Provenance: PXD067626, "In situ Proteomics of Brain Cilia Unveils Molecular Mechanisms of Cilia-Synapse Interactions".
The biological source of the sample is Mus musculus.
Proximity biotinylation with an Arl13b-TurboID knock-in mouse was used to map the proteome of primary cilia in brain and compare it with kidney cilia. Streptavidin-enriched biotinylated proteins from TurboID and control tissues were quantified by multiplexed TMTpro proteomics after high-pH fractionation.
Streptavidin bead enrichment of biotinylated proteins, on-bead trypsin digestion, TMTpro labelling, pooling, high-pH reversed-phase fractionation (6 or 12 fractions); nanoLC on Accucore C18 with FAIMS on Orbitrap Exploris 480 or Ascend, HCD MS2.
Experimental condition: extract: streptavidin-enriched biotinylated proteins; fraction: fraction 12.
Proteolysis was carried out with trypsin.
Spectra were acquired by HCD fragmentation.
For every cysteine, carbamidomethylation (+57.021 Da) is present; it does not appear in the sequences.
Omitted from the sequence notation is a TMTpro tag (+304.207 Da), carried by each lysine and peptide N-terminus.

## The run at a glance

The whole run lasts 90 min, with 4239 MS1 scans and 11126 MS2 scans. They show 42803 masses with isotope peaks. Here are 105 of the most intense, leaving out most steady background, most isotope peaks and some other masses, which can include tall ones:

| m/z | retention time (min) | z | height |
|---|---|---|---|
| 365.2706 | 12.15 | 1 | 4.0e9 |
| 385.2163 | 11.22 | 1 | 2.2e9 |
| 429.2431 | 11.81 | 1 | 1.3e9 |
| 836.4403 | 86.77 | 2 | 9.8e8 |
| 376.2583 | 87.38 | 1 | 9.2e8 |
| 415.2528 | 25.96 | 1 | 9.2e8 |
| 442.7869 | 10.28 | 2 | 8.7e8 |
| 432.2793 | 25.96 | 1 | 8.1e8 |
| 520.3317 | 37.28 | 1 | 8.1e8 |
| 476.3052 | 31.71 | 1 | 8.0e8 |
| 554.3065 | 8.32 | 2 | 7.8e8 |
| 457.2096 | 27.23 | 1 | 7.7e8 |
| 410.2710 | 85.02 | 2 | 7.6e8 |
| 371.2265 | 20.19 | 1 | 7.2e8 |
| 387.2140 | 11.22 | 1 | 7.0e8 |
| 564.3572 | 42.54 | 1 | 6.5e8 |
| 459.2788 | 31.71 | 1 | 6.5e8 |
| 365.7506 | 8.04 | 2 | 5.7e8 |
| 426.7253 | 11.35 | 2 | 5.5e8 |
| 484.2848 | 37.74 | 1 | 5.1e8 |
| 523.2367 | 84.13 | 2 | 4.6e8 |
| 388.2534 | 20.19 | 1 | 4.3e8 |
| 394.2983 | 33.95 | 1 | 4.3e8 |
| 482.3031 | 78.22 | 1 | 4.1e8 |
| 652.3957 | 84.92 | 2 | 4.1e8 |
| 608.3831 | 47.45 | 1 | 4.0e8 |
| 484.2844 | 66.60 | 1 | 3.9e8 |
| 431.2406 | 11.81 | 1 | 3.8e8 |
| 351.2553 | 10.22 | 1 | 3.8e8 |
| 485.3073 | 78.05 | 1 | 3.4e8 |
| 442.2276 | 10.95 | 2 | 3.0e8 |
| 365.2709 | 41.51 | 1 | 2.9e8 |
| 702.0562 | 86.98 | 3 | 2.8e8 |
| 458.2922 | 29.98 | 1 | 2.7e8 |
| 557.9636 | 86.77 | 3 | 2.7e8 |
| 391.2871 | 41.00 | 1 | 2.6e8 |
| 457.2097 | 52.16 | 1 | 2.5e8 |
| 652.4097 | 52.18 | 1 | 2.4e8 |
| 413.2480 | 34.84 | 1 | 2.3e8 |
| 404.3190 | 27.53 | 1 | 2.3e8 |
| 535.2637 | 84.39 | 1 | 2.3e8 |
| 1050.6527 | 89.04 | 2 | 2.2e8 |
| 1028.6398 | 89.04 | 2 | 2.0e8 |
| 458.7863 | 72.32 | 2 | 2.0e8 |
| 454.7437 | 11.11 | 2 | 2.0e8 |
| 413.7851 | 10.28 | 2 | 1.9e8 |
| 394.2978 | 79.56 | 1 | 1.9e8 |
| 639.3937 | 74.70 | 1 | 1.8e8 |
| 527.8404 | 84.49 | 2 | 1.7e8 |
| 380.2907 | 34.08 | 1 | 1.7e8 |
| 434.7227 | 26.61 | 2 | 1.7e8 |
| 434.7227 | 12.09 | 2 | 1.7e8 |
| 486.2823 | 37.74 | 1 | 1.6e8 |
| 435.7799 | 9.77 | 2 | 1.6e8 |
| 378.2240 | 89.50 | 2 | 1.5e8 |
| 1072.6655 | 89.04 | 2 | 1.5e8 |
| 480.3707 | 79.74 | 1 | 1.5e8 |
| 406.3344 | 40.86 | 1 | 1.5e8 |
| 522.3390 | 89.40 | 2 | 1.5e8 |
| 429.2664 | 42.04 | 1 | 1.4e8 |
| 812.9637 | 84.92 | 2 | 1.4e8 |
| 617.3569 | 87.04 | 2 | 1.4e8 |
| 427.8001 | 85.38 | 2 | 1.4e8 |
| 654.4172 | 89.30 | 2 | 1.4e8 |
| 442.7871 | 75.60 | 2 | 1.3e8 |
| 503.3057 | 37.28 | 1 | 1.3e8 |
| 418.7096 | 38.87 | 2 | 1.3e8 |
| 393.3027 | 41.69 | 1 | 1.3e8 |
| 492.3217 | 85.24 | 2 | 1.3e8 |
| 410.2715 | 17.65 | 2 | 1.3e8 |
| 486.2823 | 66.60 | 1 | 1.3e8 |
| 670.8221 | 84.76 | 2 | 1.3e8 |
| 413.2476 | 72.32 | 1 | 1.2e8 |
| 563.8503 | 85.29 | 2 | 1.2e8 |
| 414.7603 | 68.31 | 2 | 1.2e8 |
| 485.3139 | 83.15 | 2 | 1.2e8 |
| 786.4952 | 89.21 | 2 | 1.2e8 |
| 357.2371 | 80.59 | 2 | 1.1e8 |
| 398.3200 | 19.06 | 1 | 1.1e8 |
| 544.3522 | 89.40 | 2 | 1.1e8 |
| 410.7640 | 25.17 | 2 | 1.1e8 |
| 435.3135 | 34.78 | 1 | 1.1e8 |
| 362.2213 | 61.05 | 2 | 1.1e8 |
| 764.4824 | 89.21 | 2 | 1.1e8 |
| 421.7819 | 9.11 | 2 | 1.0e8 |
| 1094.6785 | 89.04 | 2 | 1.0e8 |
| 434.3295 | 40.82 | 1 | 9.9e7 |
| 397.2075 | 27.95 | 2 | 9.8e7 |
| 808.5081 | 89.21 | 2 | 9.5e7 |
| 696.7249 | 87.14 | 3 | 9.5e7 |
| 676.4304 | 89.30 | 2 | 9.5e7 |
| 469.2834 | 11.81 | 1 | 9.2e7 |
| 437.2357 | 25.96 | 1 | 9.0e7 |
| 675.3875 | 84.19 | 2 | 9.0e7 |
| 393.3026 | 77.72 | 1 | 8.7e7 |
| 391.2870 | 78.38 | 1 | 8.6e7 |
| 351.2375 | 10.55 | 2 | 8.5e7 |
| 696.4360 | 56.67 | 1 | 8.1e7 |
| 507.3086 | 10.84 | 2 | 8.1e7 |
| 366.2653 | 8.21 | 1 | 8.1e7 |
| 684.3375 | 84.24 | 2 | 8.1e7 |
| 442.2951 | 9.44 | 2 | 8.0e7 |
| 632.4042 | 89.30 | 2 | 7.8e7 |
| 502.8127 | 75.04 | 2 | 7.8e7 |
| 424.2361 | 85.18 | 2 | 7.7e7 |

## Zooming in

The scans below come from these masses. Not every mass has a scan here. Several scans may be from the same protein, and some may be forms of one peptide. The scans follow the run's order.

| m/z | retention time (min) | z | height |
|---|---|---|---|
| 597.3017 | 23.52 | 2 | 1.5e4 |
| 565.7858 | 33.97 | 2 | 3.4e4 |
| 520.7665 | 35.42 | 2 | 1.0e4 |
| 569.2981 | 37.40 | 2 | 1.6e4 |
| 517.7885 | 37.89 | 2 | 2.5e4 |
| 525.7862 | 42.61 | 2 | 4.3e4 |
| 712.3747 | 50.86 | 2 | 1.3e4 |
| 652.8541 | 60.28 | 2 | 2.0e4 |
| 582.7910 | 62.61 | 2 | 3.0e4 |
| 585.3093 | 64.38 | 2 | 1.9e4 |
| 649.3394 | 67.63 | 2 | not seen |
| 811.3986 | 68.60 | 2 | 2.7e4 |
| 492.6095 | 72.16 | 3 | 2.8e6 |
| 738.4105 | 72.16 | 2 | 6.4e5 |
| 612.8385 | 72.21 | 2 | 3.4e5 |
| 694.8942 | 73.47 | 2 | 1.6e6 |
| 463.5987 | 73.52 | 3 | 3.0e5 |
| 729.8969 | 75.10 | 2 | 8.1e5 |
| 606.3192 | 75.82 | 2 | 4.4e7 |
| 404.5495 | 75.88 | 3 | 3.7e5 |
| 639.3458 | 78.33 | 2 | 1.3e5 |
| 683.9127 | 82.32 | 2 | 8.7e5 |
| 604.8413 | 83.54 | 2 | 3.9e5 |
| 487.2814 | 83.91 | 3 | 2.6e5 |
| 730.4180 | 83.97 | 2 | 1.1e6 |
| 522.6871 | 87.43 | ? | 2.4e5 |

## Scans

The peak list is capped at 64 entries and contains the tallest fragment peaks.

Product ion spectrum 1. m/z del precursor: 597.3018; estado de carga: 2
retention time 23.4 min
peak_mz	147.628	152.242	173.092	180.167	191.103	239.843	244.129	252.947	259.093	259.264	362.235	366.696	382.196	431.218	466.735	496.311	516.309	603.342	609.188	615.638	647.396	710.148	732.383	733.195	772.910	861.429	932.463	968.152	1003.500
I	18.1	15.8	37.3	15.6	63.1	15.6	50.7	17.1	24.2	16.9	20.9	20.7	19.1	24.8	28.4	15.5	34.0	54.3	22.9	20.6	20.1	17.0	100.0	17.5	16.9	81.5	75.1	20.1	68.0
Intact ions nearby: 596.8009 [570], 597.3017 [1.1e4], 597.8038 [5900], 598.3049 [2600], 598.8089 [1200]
Explained peaks: y(2)-H2O at 173.092, y(2) at 191.103, y(3)-H2O at 244.129, EE internal at 259.093, b(1) at 362.235, b(3) at 516.309, b(4) at 603.342, b(5) at 732.383, b(6) at 861.429, b(7) at 932.463, b(8) at 1003.500
Peptide call: GPGSEEAATA
Match confidence: 99%
Source protein: AP-3 complex subunit beta-2 (Ap3b2, Q9JME5)

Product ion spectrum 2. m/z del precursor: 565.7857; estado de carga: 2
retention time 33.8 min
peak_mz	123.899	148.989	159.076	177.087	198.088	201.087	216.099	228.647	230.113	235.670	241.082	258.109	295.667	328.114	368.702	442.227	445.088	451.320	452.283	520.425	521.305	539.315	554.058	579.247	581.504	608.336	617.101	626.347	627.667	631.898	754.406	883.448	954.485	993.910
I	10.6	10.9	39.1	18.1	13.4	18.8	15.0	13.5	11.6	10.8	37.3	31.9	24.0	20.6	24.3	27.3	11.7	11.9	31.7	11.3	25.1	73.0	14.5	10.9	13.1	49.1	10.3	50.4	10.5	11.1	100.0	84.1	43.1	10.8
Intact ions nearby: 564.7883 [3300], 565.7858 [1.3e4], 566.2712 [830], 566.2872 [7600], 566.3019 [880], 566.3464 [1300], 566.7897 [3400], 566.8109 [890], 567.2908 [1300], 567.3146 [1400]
Explained peaks: y(2)-H2O at 159.076, y(2) at 177.087, SQ-H2O internal at 198.088, EA internal at 201.087, SQ internal at 216.099, y(3)-H2O at 230.113, QE internal at 258.109, b(1) at 452.283, b(2)-H2O at 521.305, b(2) at 539.315, b(3)-H2O at 608.336, b(3) at 626.347, b(4) at 754.406, b(5) at 883.448, b(6) at 954.485
Peptide call: FSSQEAAS
Match confidence: 99%
Source protein: Propionyl-CoA carboxylase alpha chain, mitochondrial (Pcca, Q91ZA3)

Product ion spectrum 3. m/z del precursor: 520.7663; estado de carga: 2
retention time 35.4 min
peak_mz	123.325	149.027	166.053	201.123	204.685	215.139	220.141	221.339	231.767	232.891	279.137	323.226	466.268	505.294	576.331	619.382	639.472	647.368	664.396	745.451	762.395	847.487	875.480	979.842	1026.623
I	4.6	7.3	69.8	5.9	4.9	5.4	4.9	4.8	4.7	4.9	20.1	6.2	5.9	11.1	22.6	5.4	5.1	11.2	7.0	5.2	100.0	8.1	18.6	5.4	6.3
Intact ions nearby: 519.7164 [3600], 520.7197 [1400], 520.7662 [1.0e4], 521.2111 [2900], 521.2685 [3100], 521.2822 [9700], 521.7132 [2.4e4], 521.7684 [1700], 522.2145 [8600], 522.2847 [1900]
Explained peaks: y(1) at 166.053, y(2)-CH4SO at 215.139, y(2) at 279.137, b(2) at 505.294, b(3) at 576.331, b(4) at 647.368, b(5) at 762.395, a(6) at 847.487, b(6) at 875.480
Peptide call: AEAADLM[Oxidation]
Match confidence: 99%
Source protein: Peroxiredoxin-like 2A (Prxl2a, Q9CYH2)

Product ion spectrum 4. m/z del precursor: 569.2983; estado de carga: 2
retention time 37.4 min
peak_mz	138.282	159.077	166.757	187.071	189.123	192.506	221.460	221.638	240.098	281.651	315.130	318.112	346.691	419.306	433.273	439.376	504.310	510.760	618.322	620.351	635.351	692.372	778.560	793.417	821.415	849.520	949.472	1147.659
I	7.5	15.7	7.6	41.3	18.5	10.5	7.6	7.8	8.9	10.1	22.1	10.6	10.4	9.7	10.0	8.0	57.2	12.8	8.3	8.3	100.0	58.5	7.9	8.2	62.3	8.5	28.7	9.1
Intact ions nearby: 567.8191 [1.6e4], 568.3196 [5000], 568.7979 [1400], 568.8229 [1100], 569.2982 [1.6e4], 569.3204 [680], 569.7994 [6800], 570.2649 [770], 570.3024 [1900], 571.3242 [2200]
Explained peaks: GE-CO internal at 159.077, GE internal at 187.071, y(2) at 189.123, GEQ internal at 315.130, MGE internal at 318.112, b(1) at 433.273, b(2) at 504.310, b(3)-NH3 at 618.322, b(3) at 635.351, b(4) at 692.372, a(5) at 793.417, b(5) at 821.415, b(6) at 949.472
Peptide call: QAMGEQAV
Match confidence: 99%
Source protein: Propionyl-CoA carboxylase alpha chain, mitochondrial (Pcca, Q91ZA3)

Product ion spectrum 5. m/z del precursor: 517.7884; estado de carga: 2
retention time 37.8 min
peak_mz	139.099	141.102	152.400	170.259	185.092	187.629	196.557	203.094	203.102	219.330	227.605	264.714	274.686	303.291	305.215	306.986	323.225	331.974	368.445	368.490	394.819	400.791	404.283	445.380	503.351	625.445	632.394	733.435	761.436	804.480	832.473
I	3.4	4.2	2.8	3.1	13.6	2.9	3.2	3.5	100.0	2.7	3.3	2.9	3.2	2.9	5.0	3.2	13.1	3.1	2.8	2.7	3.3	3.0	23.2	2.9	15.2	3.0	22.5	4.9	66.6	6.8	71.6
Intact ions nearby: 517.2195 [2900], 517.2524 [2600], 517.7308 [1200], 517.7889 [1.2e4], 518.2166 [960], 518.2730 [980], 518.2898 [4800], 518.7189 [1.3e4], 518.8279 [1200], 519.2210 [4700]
Explained peaks: y(2)-H2O at 185.092, y(2) at 203.102, cleaved tag at 305.215, b(1) at 404.283, b(2) at 503.351, b(3) at 632.394, b(4) at 761.436, a(5) at 804.480, b(5) at 832.473
Peptide call: VVEEAPS
Match confidence: 95%
Source protein: Propionyl-CoA carboxylase alpha chain, mitochondrial (Pcca, Q91ZA3)

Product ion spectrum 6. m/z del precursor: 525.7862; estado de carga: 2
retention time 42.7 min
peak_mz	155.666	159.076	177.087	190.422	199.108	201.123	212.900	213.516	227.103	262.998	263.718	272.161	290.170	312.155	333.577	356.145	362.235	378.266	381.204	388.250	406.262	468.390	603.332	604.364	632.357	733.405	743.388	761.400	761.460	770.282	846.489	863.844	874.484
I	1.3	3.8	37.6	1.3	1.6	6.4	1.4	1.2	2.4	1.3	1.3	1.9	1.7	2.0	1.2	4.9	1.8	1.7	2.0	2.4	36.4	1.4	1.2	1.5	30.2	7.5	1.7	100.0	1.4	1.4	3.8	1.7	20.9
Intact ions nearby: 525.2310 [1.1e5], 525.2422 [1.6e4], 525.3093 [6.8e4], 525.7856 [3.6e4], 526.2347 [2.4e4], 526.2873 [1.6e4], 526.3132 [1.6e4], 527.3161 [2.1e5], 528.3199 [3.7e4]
Explained peaks: y(2)-H2O at 159.076, y(2) at 177.087, PE-CO internal at 199.108, LS internal at 201.123, PE internal at 227.103, y(3)-H2O at 272.161, y(3) at 290.170, PEE internal at 356.145, a(1) at 378.266, b(1) at 406.262, a(3) at 604.364, b(3) at 632.357, a(4) at 733.405, b(4)-H2O at 743.388, b(4) at 761.400, a(5) at 846.489, b(5) at 874.484
Peptide call: TPEELSA
Match confidence: 95%
Source protein: Annexin A5 (Anxa5, P48036)

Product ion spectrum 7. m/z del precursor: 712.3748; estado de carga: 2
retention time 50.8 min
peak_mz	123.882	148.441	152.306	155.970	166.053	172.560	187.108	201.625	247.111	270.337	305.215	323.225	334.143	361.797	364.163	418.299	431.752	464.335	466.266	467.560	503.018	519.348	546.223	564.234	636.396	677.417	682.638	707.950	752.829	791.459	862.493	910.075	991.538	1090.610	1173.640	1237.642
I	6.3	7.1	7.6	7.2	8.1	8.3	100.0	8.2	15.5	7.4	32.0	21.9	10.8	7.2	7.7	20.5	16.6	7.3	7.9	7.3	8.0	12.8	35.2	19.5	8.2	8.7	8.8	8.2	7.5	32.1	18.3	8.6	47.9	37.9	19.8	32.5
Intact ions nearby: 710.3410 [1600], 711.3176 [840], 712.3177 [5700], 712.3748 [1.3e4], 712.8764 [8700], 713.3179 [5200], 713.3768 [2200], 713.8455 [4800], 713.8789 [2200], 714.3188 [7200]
Explained peaks: y(2) at 187.108, VM[Oxidation] internal at 247.111, cleaved tag at 305.215, y(3) at 334.143, b(1) at 418.299, b(2) at 519.348, b(4) at 677.417, b(5) at 791.459, b(6) at 862.493, b(7) at 991.538, b(8) at 1090.610, b(9)-CH4SO at 1173.640, b(9) at 1237.642
Peptide call: ITGTNAEVM[Oxidation]PA
Match confidence: 99%
Source protein: Glutamine synthetase (Glul, P15105)

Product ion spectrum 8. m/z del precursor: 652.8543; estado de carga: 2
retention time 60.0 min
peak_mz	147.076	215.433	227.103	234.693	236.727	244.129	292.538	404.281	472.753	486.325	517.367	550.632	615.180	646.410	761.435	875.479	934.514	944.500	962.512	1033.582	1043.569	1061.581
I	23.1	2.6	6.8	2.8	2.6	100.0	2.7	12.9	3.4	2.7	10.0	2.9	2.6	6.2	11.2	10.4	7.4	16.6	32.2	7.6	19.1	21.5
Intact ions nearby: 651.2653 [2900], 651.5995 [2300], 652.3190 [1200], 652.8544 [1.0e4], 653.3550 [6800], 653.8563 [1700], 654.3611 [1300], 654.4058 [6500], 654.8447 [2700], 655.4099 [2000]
Explained peaks: y(1) at 147.076, y(2)-NH3 at 227.103, y(2) at 244.129, b(1) at 404.281, b(2) at 517.367, b(3) at 646.410, b(4) at 761.435, b(5) at 875.479, a(6) at 934.514, b(6)-H2O at 944.500, b(6) at 962.512, a(7) at 1033.582, b(7)-H2O at 1043.569, b(7) at 1061.581
Peptide call: VLEDNSVPQ
Match confidence: 99%
Source protein: Pyruvate dehydrogenase E1 component subunit beta, mitochondrial (Pdhb, Q9D051)

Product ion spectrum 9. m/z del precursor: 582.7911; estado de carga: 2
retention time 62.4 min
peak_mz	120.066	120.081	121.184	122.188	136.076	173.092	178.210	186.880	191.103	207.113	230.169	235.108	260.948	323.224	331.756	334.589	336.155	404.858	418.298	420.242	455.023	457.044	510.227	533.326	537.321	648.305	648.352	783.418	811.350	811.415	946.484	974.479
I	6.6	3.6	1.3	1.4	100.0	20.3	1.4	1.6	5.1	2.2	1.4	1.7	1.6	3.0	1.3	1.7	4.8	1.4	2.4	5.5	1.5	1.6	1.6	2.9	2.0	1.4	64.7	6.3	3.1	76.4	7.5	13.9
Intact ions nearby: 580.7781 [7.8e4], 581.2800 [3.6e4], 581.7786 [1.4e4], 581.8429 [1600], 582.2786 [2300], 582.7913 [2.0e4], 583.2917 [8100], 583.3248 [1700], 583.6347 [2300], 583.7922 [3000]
Explained peaks: y(1) at 120.066, Y immonium at 136.076, y(2)-H2O at 173.092, y(2) at 191.103, YA-CO internal at 207.113, YA internal at 235.108, y(3)-H2O at 336.155, b(1) at 420.242, b(2) at 533.326, b(3) at 648.352, a(4) at 783.418, b(4) at 811.415, a(5) at 946.484, b(5) at 974.479
Peptide call: DLDYYAT
Match confidence: 99%
Source protein: AP-1 complex subunit beta-1 (Ap1b1, O35643)

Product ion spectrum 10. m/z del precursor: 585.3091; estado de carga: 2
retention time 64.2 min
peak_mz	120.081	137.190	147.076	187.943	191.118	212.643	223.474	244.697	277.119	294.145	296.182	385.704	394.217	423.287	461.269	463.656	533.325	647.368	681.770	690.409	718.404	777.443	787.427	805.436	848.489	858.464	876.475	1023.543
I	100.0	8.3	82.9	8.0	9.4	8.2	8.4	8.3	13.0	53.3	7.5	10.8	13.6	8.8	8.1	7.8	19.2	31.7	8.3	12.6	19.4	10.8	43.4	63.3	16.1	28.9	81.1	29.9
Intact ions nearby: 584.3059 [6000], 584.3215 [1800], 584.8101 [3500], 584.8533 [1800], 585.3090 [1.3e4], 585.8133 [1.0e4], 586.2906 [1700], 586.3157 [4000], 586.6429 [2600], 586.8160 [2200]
Explained peaks: F immonium at 120.081, y(1) at 147.076, y(2)-NH3 at 277.119, y(2) at 294.145, b(2) at 533.325, b(3) at 647.368, a(4) at 690.409, b(4) at 718.404, a(5) at 777.443, b(5)-H2O at 787.427, b(5) at 805.436, b(6)-H2O at 858.464, b(6) at 876.475, b(7) at 1023.543
Peptide call: LDNASAFQ
Match confidence: 99%
Source protein: Pyruvate carboxylase, mitochondrial (Pc, Q05920)

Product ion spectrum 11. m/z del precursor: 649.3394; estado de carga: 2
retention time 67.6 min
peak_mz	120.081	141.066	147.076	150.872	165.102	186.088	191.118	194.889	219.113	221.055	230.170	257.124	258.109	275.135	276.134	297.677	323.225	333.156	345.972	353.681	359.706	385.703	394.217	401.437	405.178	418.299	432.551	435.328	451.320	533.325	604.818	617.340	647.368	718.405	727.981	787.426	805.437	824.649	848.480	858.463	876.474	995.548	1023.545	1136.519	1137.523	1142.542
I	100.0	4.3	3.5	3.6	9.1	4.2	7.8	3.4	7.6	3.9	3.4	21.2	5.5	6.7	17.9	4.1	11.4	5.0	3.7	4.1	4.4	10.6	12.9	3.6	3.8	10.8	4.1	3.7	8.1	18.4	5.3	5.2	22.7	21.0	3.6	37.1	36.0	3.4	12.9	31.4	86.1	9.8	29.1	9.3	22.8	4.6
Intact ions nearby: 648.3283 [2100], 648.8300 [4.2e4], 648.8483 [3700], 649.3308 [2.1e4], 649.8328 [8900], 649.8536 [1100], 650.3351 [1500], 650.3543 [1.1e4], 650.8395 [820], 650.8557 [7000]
Relative to scan 10, the neutral mass is about 128.06 Da heavier. Recurring here: scan 10's b(2), b(3), b(4), b(5), b(6) and b(7). Moved by the same mass: scan 10's y(1) to 275.135 (y(3) here).
Explained peaks: F immonium at 120.081, y(2) at 147.076, NA internal at 186.088, AF-CO internal at 191.118, AF internal at 219.113, y(3)-H2O at 257.124, y(3)-NH3 at 258.109, y(3) at 275.135, FQ internal at 276.134, FQG internal at 333.156, y(4)-NH3 at 405.178, b(1) at 418.299, b(2) at 533.325, b(3) at 647.368, b(4) at 718.405, b(5)-H2O at 787.426, b(5) at 805.437, a(6) at 848.480, b(6)-H2O at 858.463, b(6) at 876.474, a(7) at 995.548, b(7) at 1023.545
Peptide call: LDNASAFQGA
Match confidence: 99%
Source protein: Pyruvate carboxylase, mitochondrial (Pc, Q05920)

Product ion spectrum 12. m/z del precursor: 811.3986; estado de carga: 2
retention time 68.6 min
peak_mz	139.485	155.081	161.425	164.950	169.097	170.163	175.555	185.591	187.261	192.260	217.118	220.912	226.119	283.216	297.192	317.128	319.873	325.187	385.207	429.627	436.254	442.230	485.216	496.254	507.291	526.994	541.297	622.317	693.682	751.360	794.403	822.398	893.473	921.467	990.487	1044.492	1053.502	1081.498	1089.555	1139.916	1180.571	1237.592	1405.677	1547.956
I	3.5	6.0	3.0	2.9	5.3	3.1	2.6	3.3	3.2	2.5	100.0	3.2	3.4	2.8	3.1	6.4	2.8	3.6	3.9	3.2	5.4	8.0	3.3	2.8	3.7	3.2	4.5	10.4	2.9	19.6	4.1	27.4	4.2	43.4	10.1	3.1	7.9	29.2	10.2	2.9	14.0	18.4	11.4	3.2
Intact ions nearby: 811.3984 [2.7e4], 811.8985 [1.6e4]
Explained peaks: GP internal at 155.081, PA internal at 169.097, y(2) at 217.118, GPA internal at 226.119, CVG internal at 317.128, VGPA internal at 325.187, y(4) at 385.207, b(1) at 436.254, y(5) at 442.230, b(2) at 507.291, y(6) at 541.297, b(3) at 622.317, b(4) at 751.360, a(5) at 794.403, b(5) at 822.398, a(6) at 893.473, b(6) at 921.467, a(7) at 1053.502, b(7) at 1081.498, b(8) at 1180.571, b(9) at 1237.592, b(11) at 1405.677
Peptide call: MADEAVCVGPAPT
Match confidence: 99%
Source protein: Propionyl-CoA carboxylase alpha chain, mitochondrial (Pcca, Q91ZA3)

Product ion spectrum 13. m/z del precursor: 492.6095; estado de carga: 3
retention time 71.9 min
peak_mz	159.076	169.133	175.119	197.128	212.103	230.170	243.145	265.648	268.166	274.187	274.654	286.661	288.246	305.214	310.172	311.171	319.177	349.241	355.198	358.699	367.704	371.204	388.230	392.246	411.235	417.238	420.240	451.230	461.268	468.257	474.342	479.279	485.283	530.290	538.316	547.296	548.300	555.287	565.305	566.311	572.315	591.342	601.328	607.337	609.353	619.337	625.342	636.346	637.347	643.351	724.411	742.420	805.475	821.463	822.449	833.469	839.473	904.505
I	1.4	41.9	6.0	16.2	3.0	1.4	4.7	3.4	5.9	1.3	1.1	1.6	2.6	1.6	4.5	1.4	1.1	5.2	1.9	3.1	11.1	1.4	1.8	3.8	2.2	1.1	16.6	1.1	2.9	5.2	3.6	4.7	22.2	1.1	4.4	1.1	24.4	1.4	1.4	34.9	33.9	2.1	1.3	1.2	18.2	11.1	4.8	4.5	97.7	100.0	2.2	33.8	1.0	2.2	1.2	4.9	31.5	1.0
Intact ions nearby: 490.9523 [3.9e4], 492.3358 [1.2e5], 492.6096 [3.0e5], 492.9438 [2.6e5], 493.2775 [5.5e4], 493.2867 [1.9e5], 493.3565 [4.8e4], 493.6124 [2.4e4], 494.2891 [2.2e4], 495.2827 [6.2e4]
Explained peaks: SA internal at 159.076, PV-CO internal at 169.133, y(1) at 175.119, PV internal at 197.128, PN internal at 212.103, y(4)^2+ at 243.145, APV internal at 268.166, y(2) at 274.187, y(5)^2+ at 286.661, cleaved tag at 305.214, PNV internal at 311.171, SAPV internal at 355.198, y(3)-NH3 at 371.204, y(3) at 388.230, b(1) at 392.246, y(8)-H2O^2+ at 411.235, y(8)^2+ at 420.240, b(2)-H2O at 461.268, y(4)-NH3 at 468.257, b(2) at 479.279, y(4) at 485.283, a(3) at 538.316, b(3)-H2O at 548.300, y(5)-NH3 at 555.287, b(3) at 566.311, y(5) at 572.315, a(4) at 609.353, b(4)-H2O at 619.337, y(6)-H2O at 625.342, b(4) at 637.347, y(6) at 643.351, y(7)-H2O at 724.411, y(7) at 742.420, a(6) at 805.475, y(8)-H2O at 821.463, y(8)-NH3 at 822.449, b(6) at 833.469, y(8) at 839.473, b(7) at 904.505
Peptide call: SSSAPVASPNVR
Match confidence: 99%
Source protein: Pyruvate carboxylase, mitochondrial (Pc, Q05920)

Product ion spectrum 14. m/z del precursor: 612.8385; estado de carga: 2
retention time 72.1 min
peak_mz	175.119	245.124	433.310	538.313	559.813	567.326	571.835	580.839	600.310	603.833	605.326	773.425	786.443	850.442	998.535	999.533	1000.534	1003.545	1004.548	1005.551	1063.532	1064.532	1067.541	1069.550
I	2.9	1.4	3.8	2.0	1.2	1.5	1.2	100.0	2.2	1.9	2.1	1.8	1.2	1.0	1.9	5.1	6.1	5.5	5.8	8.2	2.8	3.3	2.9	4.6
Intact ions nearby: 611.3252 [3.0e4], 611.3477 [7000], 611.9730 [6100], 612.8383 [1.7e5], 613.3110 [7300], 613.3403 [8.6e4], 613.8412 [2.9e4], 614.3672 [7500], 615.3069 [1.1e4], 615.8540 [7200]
Explained peaks: y(1) at 175.119, y(2)-NH3 at 245.124, precursor-CH4SO^2+ at 580.839, precursor-H2O^2+ at 603.833, y(7) at 773.425, b(5)-CH4SO at 786.443, b(5) at 850.442
Peptide call: M[Oxidation]VQNGLSR
Match confidence: 80%
Source protein: Pyruvate carboxylase, mitochondrial (Pc, Q05920), if the peptide is right

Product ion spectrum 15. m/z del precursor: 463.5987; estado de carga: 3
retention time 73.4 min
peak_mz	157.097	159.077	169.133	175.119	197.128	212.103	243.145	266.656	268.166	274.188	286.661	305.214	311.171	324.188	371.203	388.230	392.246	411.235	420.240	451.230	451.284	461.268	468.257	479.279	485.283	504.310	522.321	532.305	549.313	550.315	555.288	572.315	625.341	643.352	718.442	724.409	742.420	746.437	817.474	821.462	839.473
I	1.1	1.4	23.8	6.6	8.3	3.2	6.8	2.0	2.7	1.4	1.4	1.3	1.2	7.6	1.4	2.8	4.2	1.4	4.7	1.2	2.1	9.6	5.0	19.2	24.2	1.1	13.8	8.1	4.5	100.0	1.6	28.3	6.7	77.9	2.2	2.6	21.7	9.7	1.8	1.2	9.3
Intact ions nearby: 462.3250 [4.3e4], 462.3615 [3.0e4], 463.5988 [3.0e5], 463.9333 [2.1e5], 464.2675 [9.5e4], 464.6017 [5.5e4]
Relative to scan 13, the neutral mass is about 87.03 Da lighter. The peaks in common include scan 13's y(4), y(4)^2+, y(5), y(5)^2+, y(6), y(7), y(8) and y(8)^2+. Moved by the same mass: that scan's b(4) to 550.315 (b(3) here), b(6) to 746.437 (b(5) here), b(7) to 817.474 (b(6) here).
Explained peaks: SA internal at 159.077, PV-CO internal at 169.133, y(1) at 175.119, PV internal at 197.128, PN internal at 212.103, y(4)^2+ at 243.145, APV internal at 268.166, y(2) at 274.188, y(5)^2+ at 286.661, cleaved tag at 305.214, PNV internal at 311.171, y(3)-NH3 at 371.203, y(3) at 388.230, b(1) at 392.246, y(8)-H2O^2+ at 411.235, y(8)^2+ at 420.240, a(2) at 451.284, b(2)-H2O at 461.268, y(4)-NH3 at 468.257, b(2) at 479.279, y(4) at 485.283, a(3) at 522.321, b(3)-H2O at 532.305, b(3) at 550.315, y(5)-NH3 at 555.288, y(5) at 572.315, y(6)-H2O at 625.341, y(6) at 643.352, a(5) at 718.442, y(7)-H2O at 724.409, y(7) at 742.420, b(5) at 746.437, b(6) at 817.474, y(8)-H2O at 821.462, y(8) at 839.473
Peptide call: SSAPVASPNVR
Match confidence: 99%
Source protein: Pyruvate carboxylase, mitochondrial (Pc, Q05920)

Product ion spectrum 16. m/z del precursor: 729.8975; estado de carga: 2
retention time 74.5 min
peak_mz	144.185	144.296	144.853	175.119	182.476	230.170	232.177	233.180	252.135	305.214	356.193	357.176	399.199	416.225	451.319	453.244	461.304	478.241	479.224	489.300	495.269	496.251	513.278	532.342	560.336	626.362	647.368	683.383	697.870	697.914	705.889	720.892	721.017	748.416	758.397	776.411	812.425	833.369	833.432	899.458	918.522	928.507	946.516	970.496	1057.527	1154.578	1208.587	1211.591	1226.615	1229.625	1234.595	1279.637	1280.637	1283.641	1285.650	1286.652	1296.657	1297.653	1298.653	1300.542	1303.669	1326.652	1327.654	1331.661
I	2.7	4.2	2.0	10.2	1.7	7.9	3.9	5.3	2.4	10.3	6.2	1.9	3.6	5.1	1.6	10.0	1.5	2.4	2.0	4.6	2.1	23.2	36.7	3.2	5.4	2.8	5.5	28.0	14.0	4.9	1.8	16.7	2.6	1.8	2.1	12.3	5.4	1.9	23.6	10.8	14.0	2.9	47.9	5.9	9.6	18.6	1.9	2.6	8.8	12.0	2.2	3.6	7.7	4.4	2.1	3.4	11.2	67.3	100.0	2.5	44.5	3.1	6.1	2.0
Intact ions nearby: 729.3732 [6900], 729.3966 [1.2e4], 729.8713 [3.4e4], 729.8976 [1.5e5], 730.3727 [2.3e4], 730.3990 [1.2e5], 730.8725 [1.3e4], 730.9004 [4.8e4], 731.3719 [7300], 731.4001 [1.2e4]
Explained peaks: y(1) at 175.119, PPG internal at 252.135, cleaved tag at 305.214, y(4)-NH3 at 399.199, y(4) at 416.225, a(2) at 461.304, b(2) at 489.300, y(5)-H2O at 495.269, y(5)-NH3 at 496.251, y(5) at 513.278, a(3) at 532.342, b(3) at 560.336, y(6) at 626.362, b(4) at 647.368, y(7) at 683.383, precursor-H2O^2+ at 720.892, a(5) at 748.416, b(5)-H2O at 758.397, b(5) at 776.411, y(8) at 812.425, b(6) at 833.432, y(9) at 899.458, a(7) at 918.522, b(7)-H2O at 928.507, b(7) at 946.516, y(10) at 970.496, y(11) at 1057.527
Peptide call: PSASEGLPPGSR
Match confidence: 99%
Source protein: 2',3'-cyclic-nucleotide 3'-phosphodiesterase (Cnp, P16330)

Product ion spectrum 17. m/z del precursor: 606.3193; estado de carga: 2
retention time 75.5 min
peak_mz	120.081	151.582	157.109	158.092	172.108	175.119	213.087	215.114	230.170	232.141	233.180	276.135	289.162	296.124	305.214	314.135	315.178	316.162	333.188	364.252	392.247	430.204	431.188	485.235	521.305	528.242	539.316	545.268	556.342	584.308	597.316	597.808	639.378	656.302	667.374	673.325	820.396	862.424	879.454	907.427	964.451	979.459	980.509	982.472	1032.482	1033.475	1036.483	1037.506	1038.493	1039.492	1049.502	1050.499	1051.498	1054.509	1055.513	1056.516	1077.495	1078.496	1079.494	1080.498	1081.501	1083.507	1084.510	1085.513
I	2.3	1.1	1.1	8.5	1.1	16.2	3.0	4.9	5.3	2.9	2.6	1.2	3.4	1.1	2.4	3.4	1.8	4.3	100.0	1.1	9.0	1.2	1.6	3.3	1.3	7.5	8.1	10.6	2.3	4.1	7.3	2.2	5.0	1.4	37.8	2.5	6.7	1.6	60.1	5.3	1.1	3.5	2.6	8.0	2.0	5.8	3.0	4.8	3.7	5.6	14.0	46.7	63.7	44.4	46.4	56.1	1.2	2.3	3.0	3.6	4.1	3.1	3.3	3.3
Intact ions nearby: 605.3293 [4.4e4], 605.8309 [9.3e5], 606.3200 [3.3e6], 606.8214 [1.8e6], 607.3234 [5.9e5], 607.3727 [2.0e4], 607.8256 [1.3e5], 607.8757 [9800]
Explained peaks: F immonium at 120.081, y(1)-H2O at 157.109, y(1)-NH3 at 158.092, y(1) at 175.119, PD internal at 213.087, y(2)-NH3 at 215.114, y(2) at 232.141, FQ internal at 276.135, PDT-H2O internal at 296.124, cleaved tag at 305.214, PDT internal at 314.135, y(3)-H2O at 315.178, y(3)-NH3 at 316.162, y(3) at 333.188, a(1) at 364.252, b(1) at 392.247, y(4)-H2O at 430.204, y(4)-NH3 at 431.188, b(2)-H2O at 521.305, y(5)-NH3 at 528.242, b(2) at 539.316, y(5) at 545.268, precursor-H2O^2+ at 597.316, precursor-NH3^2+ at 597.808, a(3) at 639.378, y(6)-NH3 at 656.302, b(3) at 667.374, y(6) at 673.325, y(7) at 820.396, b(5)-NH3 at 862.424, b(5) at 879.454, b(6) at 980.509
Peptide call: SFQPDTGR
Match confidence: 99%
Source protein: Pyruvate carboxylase, mitochondrial (Pc, Q05920)

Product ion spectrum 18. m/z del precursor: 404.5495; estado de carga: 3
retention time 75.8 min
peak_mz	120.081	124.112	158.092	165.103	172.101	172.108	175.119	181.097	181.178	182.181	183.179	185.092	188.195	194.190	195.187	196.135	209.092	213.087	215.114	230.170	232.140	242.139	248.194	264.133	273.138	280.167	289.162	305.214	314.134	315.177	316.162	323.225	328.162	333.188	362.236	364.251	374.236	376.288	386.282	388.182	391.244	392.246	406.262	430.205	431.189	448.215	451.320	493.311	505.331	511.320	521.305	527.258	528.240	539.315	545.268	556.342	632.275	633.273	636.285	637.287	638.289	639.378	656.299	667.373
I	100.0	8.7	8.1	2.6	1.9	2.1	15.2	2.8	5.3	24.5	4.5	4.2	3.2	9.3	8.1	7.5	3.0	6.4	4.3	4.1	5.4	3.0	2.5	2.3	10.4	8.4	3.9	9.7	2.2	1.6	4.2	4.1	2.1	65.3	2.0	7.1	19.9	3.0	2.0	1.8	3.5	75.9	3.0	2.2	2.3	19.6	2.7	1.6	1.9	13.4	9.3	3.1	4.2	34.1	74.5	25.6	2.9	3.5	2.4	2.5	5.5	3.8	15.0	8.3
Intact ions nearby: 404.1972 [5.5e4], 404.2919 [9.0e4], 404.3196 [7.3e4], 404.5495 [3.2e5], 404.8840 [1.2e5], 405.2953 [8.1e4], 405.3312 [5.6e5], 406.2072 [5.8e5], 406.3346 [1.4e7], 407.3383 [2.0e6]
Same neutral mass as scan 17, at another charge and at about the same time. The peaks in common include that scan's b(1), b(2), b(3), y(1), y(2), y(3) and y(5).
Explained peaks: F immonium at 120.081, y(1)-NH3 at 158.092, y(1) at 175.119, PD-CO internal at 185.092, PD internal at 213.087, y(2)-NH3 at 215.114, y(2) at 232.140, y(5)-H2O^2+ at 264.133, y(5)^2+ at 273.138, cleaved tag at 305.214, PDT internal at 314.134, y(3)-H2O at 315.177, y(3)-NH3 at 316.162, y(6)-H2O^2+ at 328.162, y(3) at 333.188, a(1) at 364.251, b(1) at 392.246, y(4)-H2O at 430.205, y(4)-NH3 at 431.189, y(4) at 448.215, a(2) at 511.320, b(2)-H2O at 521.305, y(5)-H2O at 527.258, y(5)-NH3 at 528.240, b(2) at 539.315, y(5) at 545.268, a(3) at 639.378, y(6)-NH3 at 656.299, b(3) at 667.373
Peptide call: SFQPDTGR
Match confidence: 99%
Source protein: Pyruvate carboxylase, mitochondrial (Pc, Q05920)

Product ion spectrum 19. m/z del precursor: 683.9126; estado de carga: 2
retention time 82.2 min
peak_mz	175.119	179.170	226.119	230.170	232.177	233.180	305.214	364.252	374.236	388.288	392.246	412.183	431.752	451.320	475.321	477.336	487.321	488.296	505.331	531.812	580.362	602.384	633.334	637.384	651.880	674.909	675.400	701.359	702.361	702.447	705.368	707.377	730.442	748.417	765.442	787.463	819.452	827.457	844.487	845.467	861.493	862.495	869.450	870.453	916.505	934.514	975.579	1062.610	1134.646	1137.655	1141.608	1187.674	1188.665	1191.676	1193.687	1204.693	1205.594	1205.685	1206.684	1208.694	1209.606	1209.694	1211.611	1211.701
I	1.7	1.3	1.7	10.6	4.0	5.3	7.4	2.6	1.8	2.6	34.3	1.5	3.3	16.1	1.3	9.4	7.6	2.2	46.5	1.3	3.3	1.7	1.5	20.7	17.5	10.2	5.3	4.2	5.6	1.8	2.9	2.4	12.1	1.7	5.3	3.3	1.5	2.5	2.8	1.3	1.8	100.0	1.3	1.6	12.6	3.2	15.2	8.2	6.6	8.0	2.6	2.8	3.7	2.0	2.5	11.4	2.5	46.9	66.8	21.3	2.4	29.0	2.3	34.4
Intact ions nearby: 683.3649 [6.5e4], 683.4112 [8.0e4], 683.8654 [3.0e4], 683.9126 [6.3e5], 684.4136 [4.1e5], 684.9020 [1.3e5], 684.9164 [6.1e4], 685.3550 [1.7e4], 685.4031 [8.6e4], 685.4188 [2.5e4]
Explained peaks: PQ internal at 226.119, cleaved tag at 305.214, a(1) at 364.252, b(1) at 392.246, PQGE internal at 412.183, y(5)^2+ at 431.752, y(1) at 451.320, a(2) at 477.336, b(2)-H2O at 487.321, y(6)^2+ at 488.296, b(2) at 505.331, y(2) at 580.362, b(3) at 602.384, y(3) at 637.384, precursor-H2O^2+ at 674.909, precursor-NH3^2+ at 675.400, a(4) at 702.447, b(4) at 730.442, y(4)-NH3 at 748.417, y(4) at 765.442, b(5) at 787.463, y(5)-H2O at 844.487, y(5)-NH3 at 845.467, y(5) at 862.495, b(6) at 916.505, y(6) at 975.579
Peptide call: SLPQGEK
Match confidence: 99%
Source protein: Glutamine synthetase (Glul, P15105)

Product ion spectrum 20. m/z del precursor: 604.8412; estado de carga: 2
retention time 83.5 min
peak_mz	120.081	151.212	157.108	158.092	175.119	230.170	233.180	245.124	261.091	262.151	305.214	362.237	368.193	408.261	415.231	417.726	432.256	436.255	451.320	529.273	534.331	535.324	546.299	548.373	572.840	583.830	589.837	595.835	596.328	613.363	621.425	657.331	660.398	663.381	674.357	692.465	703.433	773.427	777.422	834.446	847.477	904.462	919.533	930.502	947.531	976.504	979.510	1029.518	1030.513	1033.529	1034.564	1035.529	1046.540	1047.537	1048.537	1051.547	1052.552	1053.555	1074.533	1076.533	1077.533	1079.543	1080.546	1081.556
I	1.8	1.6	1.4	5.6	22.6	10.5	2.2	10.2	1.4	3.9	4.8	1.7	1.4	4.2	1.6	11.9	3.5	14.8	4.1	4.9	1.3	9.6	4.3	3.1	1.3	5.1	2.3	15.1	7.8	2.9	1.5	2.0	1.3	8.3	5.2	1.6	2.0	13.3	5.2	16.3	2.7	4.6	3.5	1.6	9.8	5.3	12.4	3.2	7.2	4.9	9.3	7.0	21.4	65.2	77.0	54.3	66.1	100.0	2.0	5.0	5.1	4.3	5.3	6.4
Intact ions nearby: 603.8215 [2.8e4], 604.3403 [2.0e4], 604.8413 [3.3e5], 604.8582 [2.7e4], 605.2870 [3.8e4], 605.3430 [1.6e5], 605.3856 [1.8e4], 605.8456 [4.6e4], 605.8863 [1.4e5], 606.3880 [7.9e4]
Explained peaks: y(1)-H2O at 157.108, y(1)-NH3 at 158.092, y(1) at 175.119, y(2)-NH3 at 245.124, y(2) at 262.151, cleaved tag at 305.214, a(1) at 408.261, y(4)-NH3 at 415.231, y(4) at 432.256, b(1) at 436.255, y(5)-NH3 at 529.273, b(2) at 535.324, y(5) at 546.299, precursor-H2O^2+ at 595.835, precursor-NH3^2+ at 596.328, y(6)-NH3 at 657.331, b(3) at 663.381, y(6) at 674.357, y(7) at 773.427, b(4) at 777.422, b(5) at 834.446, a(6) at 919.533, b(6)-NH3 at 930.502, b(6) at 947.531, b(7) at 1034.564
Peptide call: MVQNGLSR
Match confidence: 99%
Source protein: Pyruvate carboxylase, mitochondrial (Pc, Q05920)

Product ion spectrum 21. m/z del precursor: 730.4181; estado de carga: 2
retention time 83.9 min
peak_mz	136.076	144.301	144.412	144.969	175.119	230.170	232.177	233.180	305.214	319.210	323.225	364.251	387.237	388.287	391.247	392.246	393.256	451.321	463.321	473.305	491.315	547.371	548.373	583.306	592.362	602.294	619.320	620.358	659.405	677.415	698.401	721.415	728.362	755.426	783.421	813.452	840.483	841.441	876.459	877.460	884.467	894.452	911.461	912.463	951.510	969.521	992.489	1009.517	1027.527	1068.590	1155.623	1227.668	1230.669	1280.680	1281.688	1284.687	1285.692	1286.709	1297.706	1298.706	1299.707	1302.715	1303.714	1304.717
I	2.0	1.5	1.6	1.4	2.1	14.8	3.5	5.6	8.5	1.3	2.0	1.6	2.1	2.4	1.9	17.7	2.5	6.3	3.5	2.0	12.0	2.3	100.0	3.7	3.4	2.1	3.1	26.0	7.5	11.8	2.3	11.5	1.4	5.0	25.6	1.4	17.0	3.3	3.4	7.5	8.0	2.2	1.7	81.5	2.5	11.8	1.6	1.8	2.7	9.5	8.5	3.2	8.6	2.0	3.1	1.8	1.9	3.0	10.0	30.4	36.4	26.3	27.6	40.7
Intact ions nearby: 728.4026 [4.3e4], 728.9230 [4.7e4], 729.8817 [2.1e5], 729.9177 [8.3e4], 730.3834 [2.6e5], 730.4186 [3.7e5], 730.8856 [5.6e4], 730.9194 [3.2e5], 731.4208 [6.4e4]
Explained peaks: Y immonium at 136.076, cleaved tag at 305.214, a(1) at 364.251, b(1) at 392.246, y(1) at 451.321, a(2) at 463.321, b(2)-H2O at 473.305, b(2) at 491.315, y(2) at 548.373, a(3) at 592.362, b(3) at 620.358, y(3)-H2O at 659.405, y(3) at 677.415, precursor-H2O^2+ at 721.415, a(4) at 755.426, b(4) at 783.421, y(4) at 840.483, a(5) at 884.467, b(5)-H2O at 894.452, b(5) at 912.463, y(5)-H2O at 951.510, y(5) at 969.521, b(6) at 1009.517, y(6) at 1068.590
Peptide call: SVEYEPK
Match confidence: 99%
Source protein: Propionyl-CoA carboxylase alpha chain, mitochondrial (Pcca, Q91ZA3)

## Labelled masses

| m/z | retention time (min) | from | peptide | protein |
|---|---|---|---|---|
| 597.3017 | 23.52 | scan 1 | GPGSEEAATA | Ap3b2 |
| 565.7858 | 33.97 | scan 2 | FSSQEAAS | Pcca |
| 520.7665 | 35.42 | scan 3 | AEAADLM[Oxidation] | Prxl2a |
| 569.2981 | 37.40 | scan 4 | QAMGEQAV | Pcca |
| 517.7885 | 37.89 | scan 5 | VVEEAPS | Pcca |
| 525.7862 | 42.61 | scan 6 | TPEELSA | Anxa5 |
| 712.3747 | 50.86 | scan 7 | ITGTNAEVM[Oxidation]PA | Glul |
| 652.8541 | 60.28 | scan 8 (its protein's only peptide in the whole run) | VLEDNSVPQ | Pdhb (rests on one peptide) |
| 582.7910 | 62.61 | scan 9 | DLDYYAT | Ap1b1 |
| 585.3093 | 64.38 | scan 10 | LDNASAFQ | Pc |
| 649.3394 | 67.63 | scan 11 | LDNASAFQGA | Pc |
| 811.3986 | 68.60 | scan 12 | MADEAVCVGPAPT | Pcca |
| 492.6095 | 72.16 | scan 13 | SSSAPVASPNVR | Pc |
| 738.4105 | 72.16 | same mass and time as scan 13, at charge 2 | SSSAPVASPNVR | Pc |
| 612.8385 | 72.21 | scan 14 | M[Oxidation]VQNGLSR (uncertain) | Pc, if the peptide is right |
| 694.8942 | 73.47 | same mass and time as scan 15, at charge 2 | SSAPVASPNVR | Pc |
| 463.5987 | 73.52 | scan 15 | SSAPVASPNVR | Pc |
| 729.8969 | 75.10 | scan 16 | PSASEGLPPGSR | Cnp |
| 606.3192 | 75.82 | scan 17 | SFQPDTGR | Pc |
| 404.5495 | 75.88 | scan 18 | SFQPDTGR | Pc |
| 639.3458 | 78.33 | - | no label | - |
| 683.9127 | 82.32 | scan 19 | SLPQGEK | Glul |
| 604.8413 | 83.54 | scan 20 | MVQNGLSR | Pc |
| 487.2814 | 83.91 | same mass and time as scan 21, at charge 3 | SVEYEPK | Pcca |
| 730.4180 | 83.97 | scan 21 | SVEYEPK | Pcca |
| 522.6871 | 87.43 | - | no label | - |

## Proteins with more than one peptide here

- Scans 2, 4, 5, 12 and 21: 5 peptides of Propionyl-CoA carboxylase alpha chain, mitochondrial (Pcca, Q91ZA3). These scans cover residues 49-55, 101-113, 240-247, 295-301 and 310-317 of its 724 residues.
- Scans 7 and 19: 2 peptides of Glutamine synthetase (Glul, P15105). These scans cover residues 19-25 and 190-200 of its 373 residues.
- Scans 10, 11, 13, 15, 17, 18 and 20: 6 peptides of Pyruvate carboxylase, mitochondrial (Pc, Q05920). These scans cover residues 19-30, 386-393, 407-416 and 921-928 of its 1178 residues. Scan 14 may belong here too.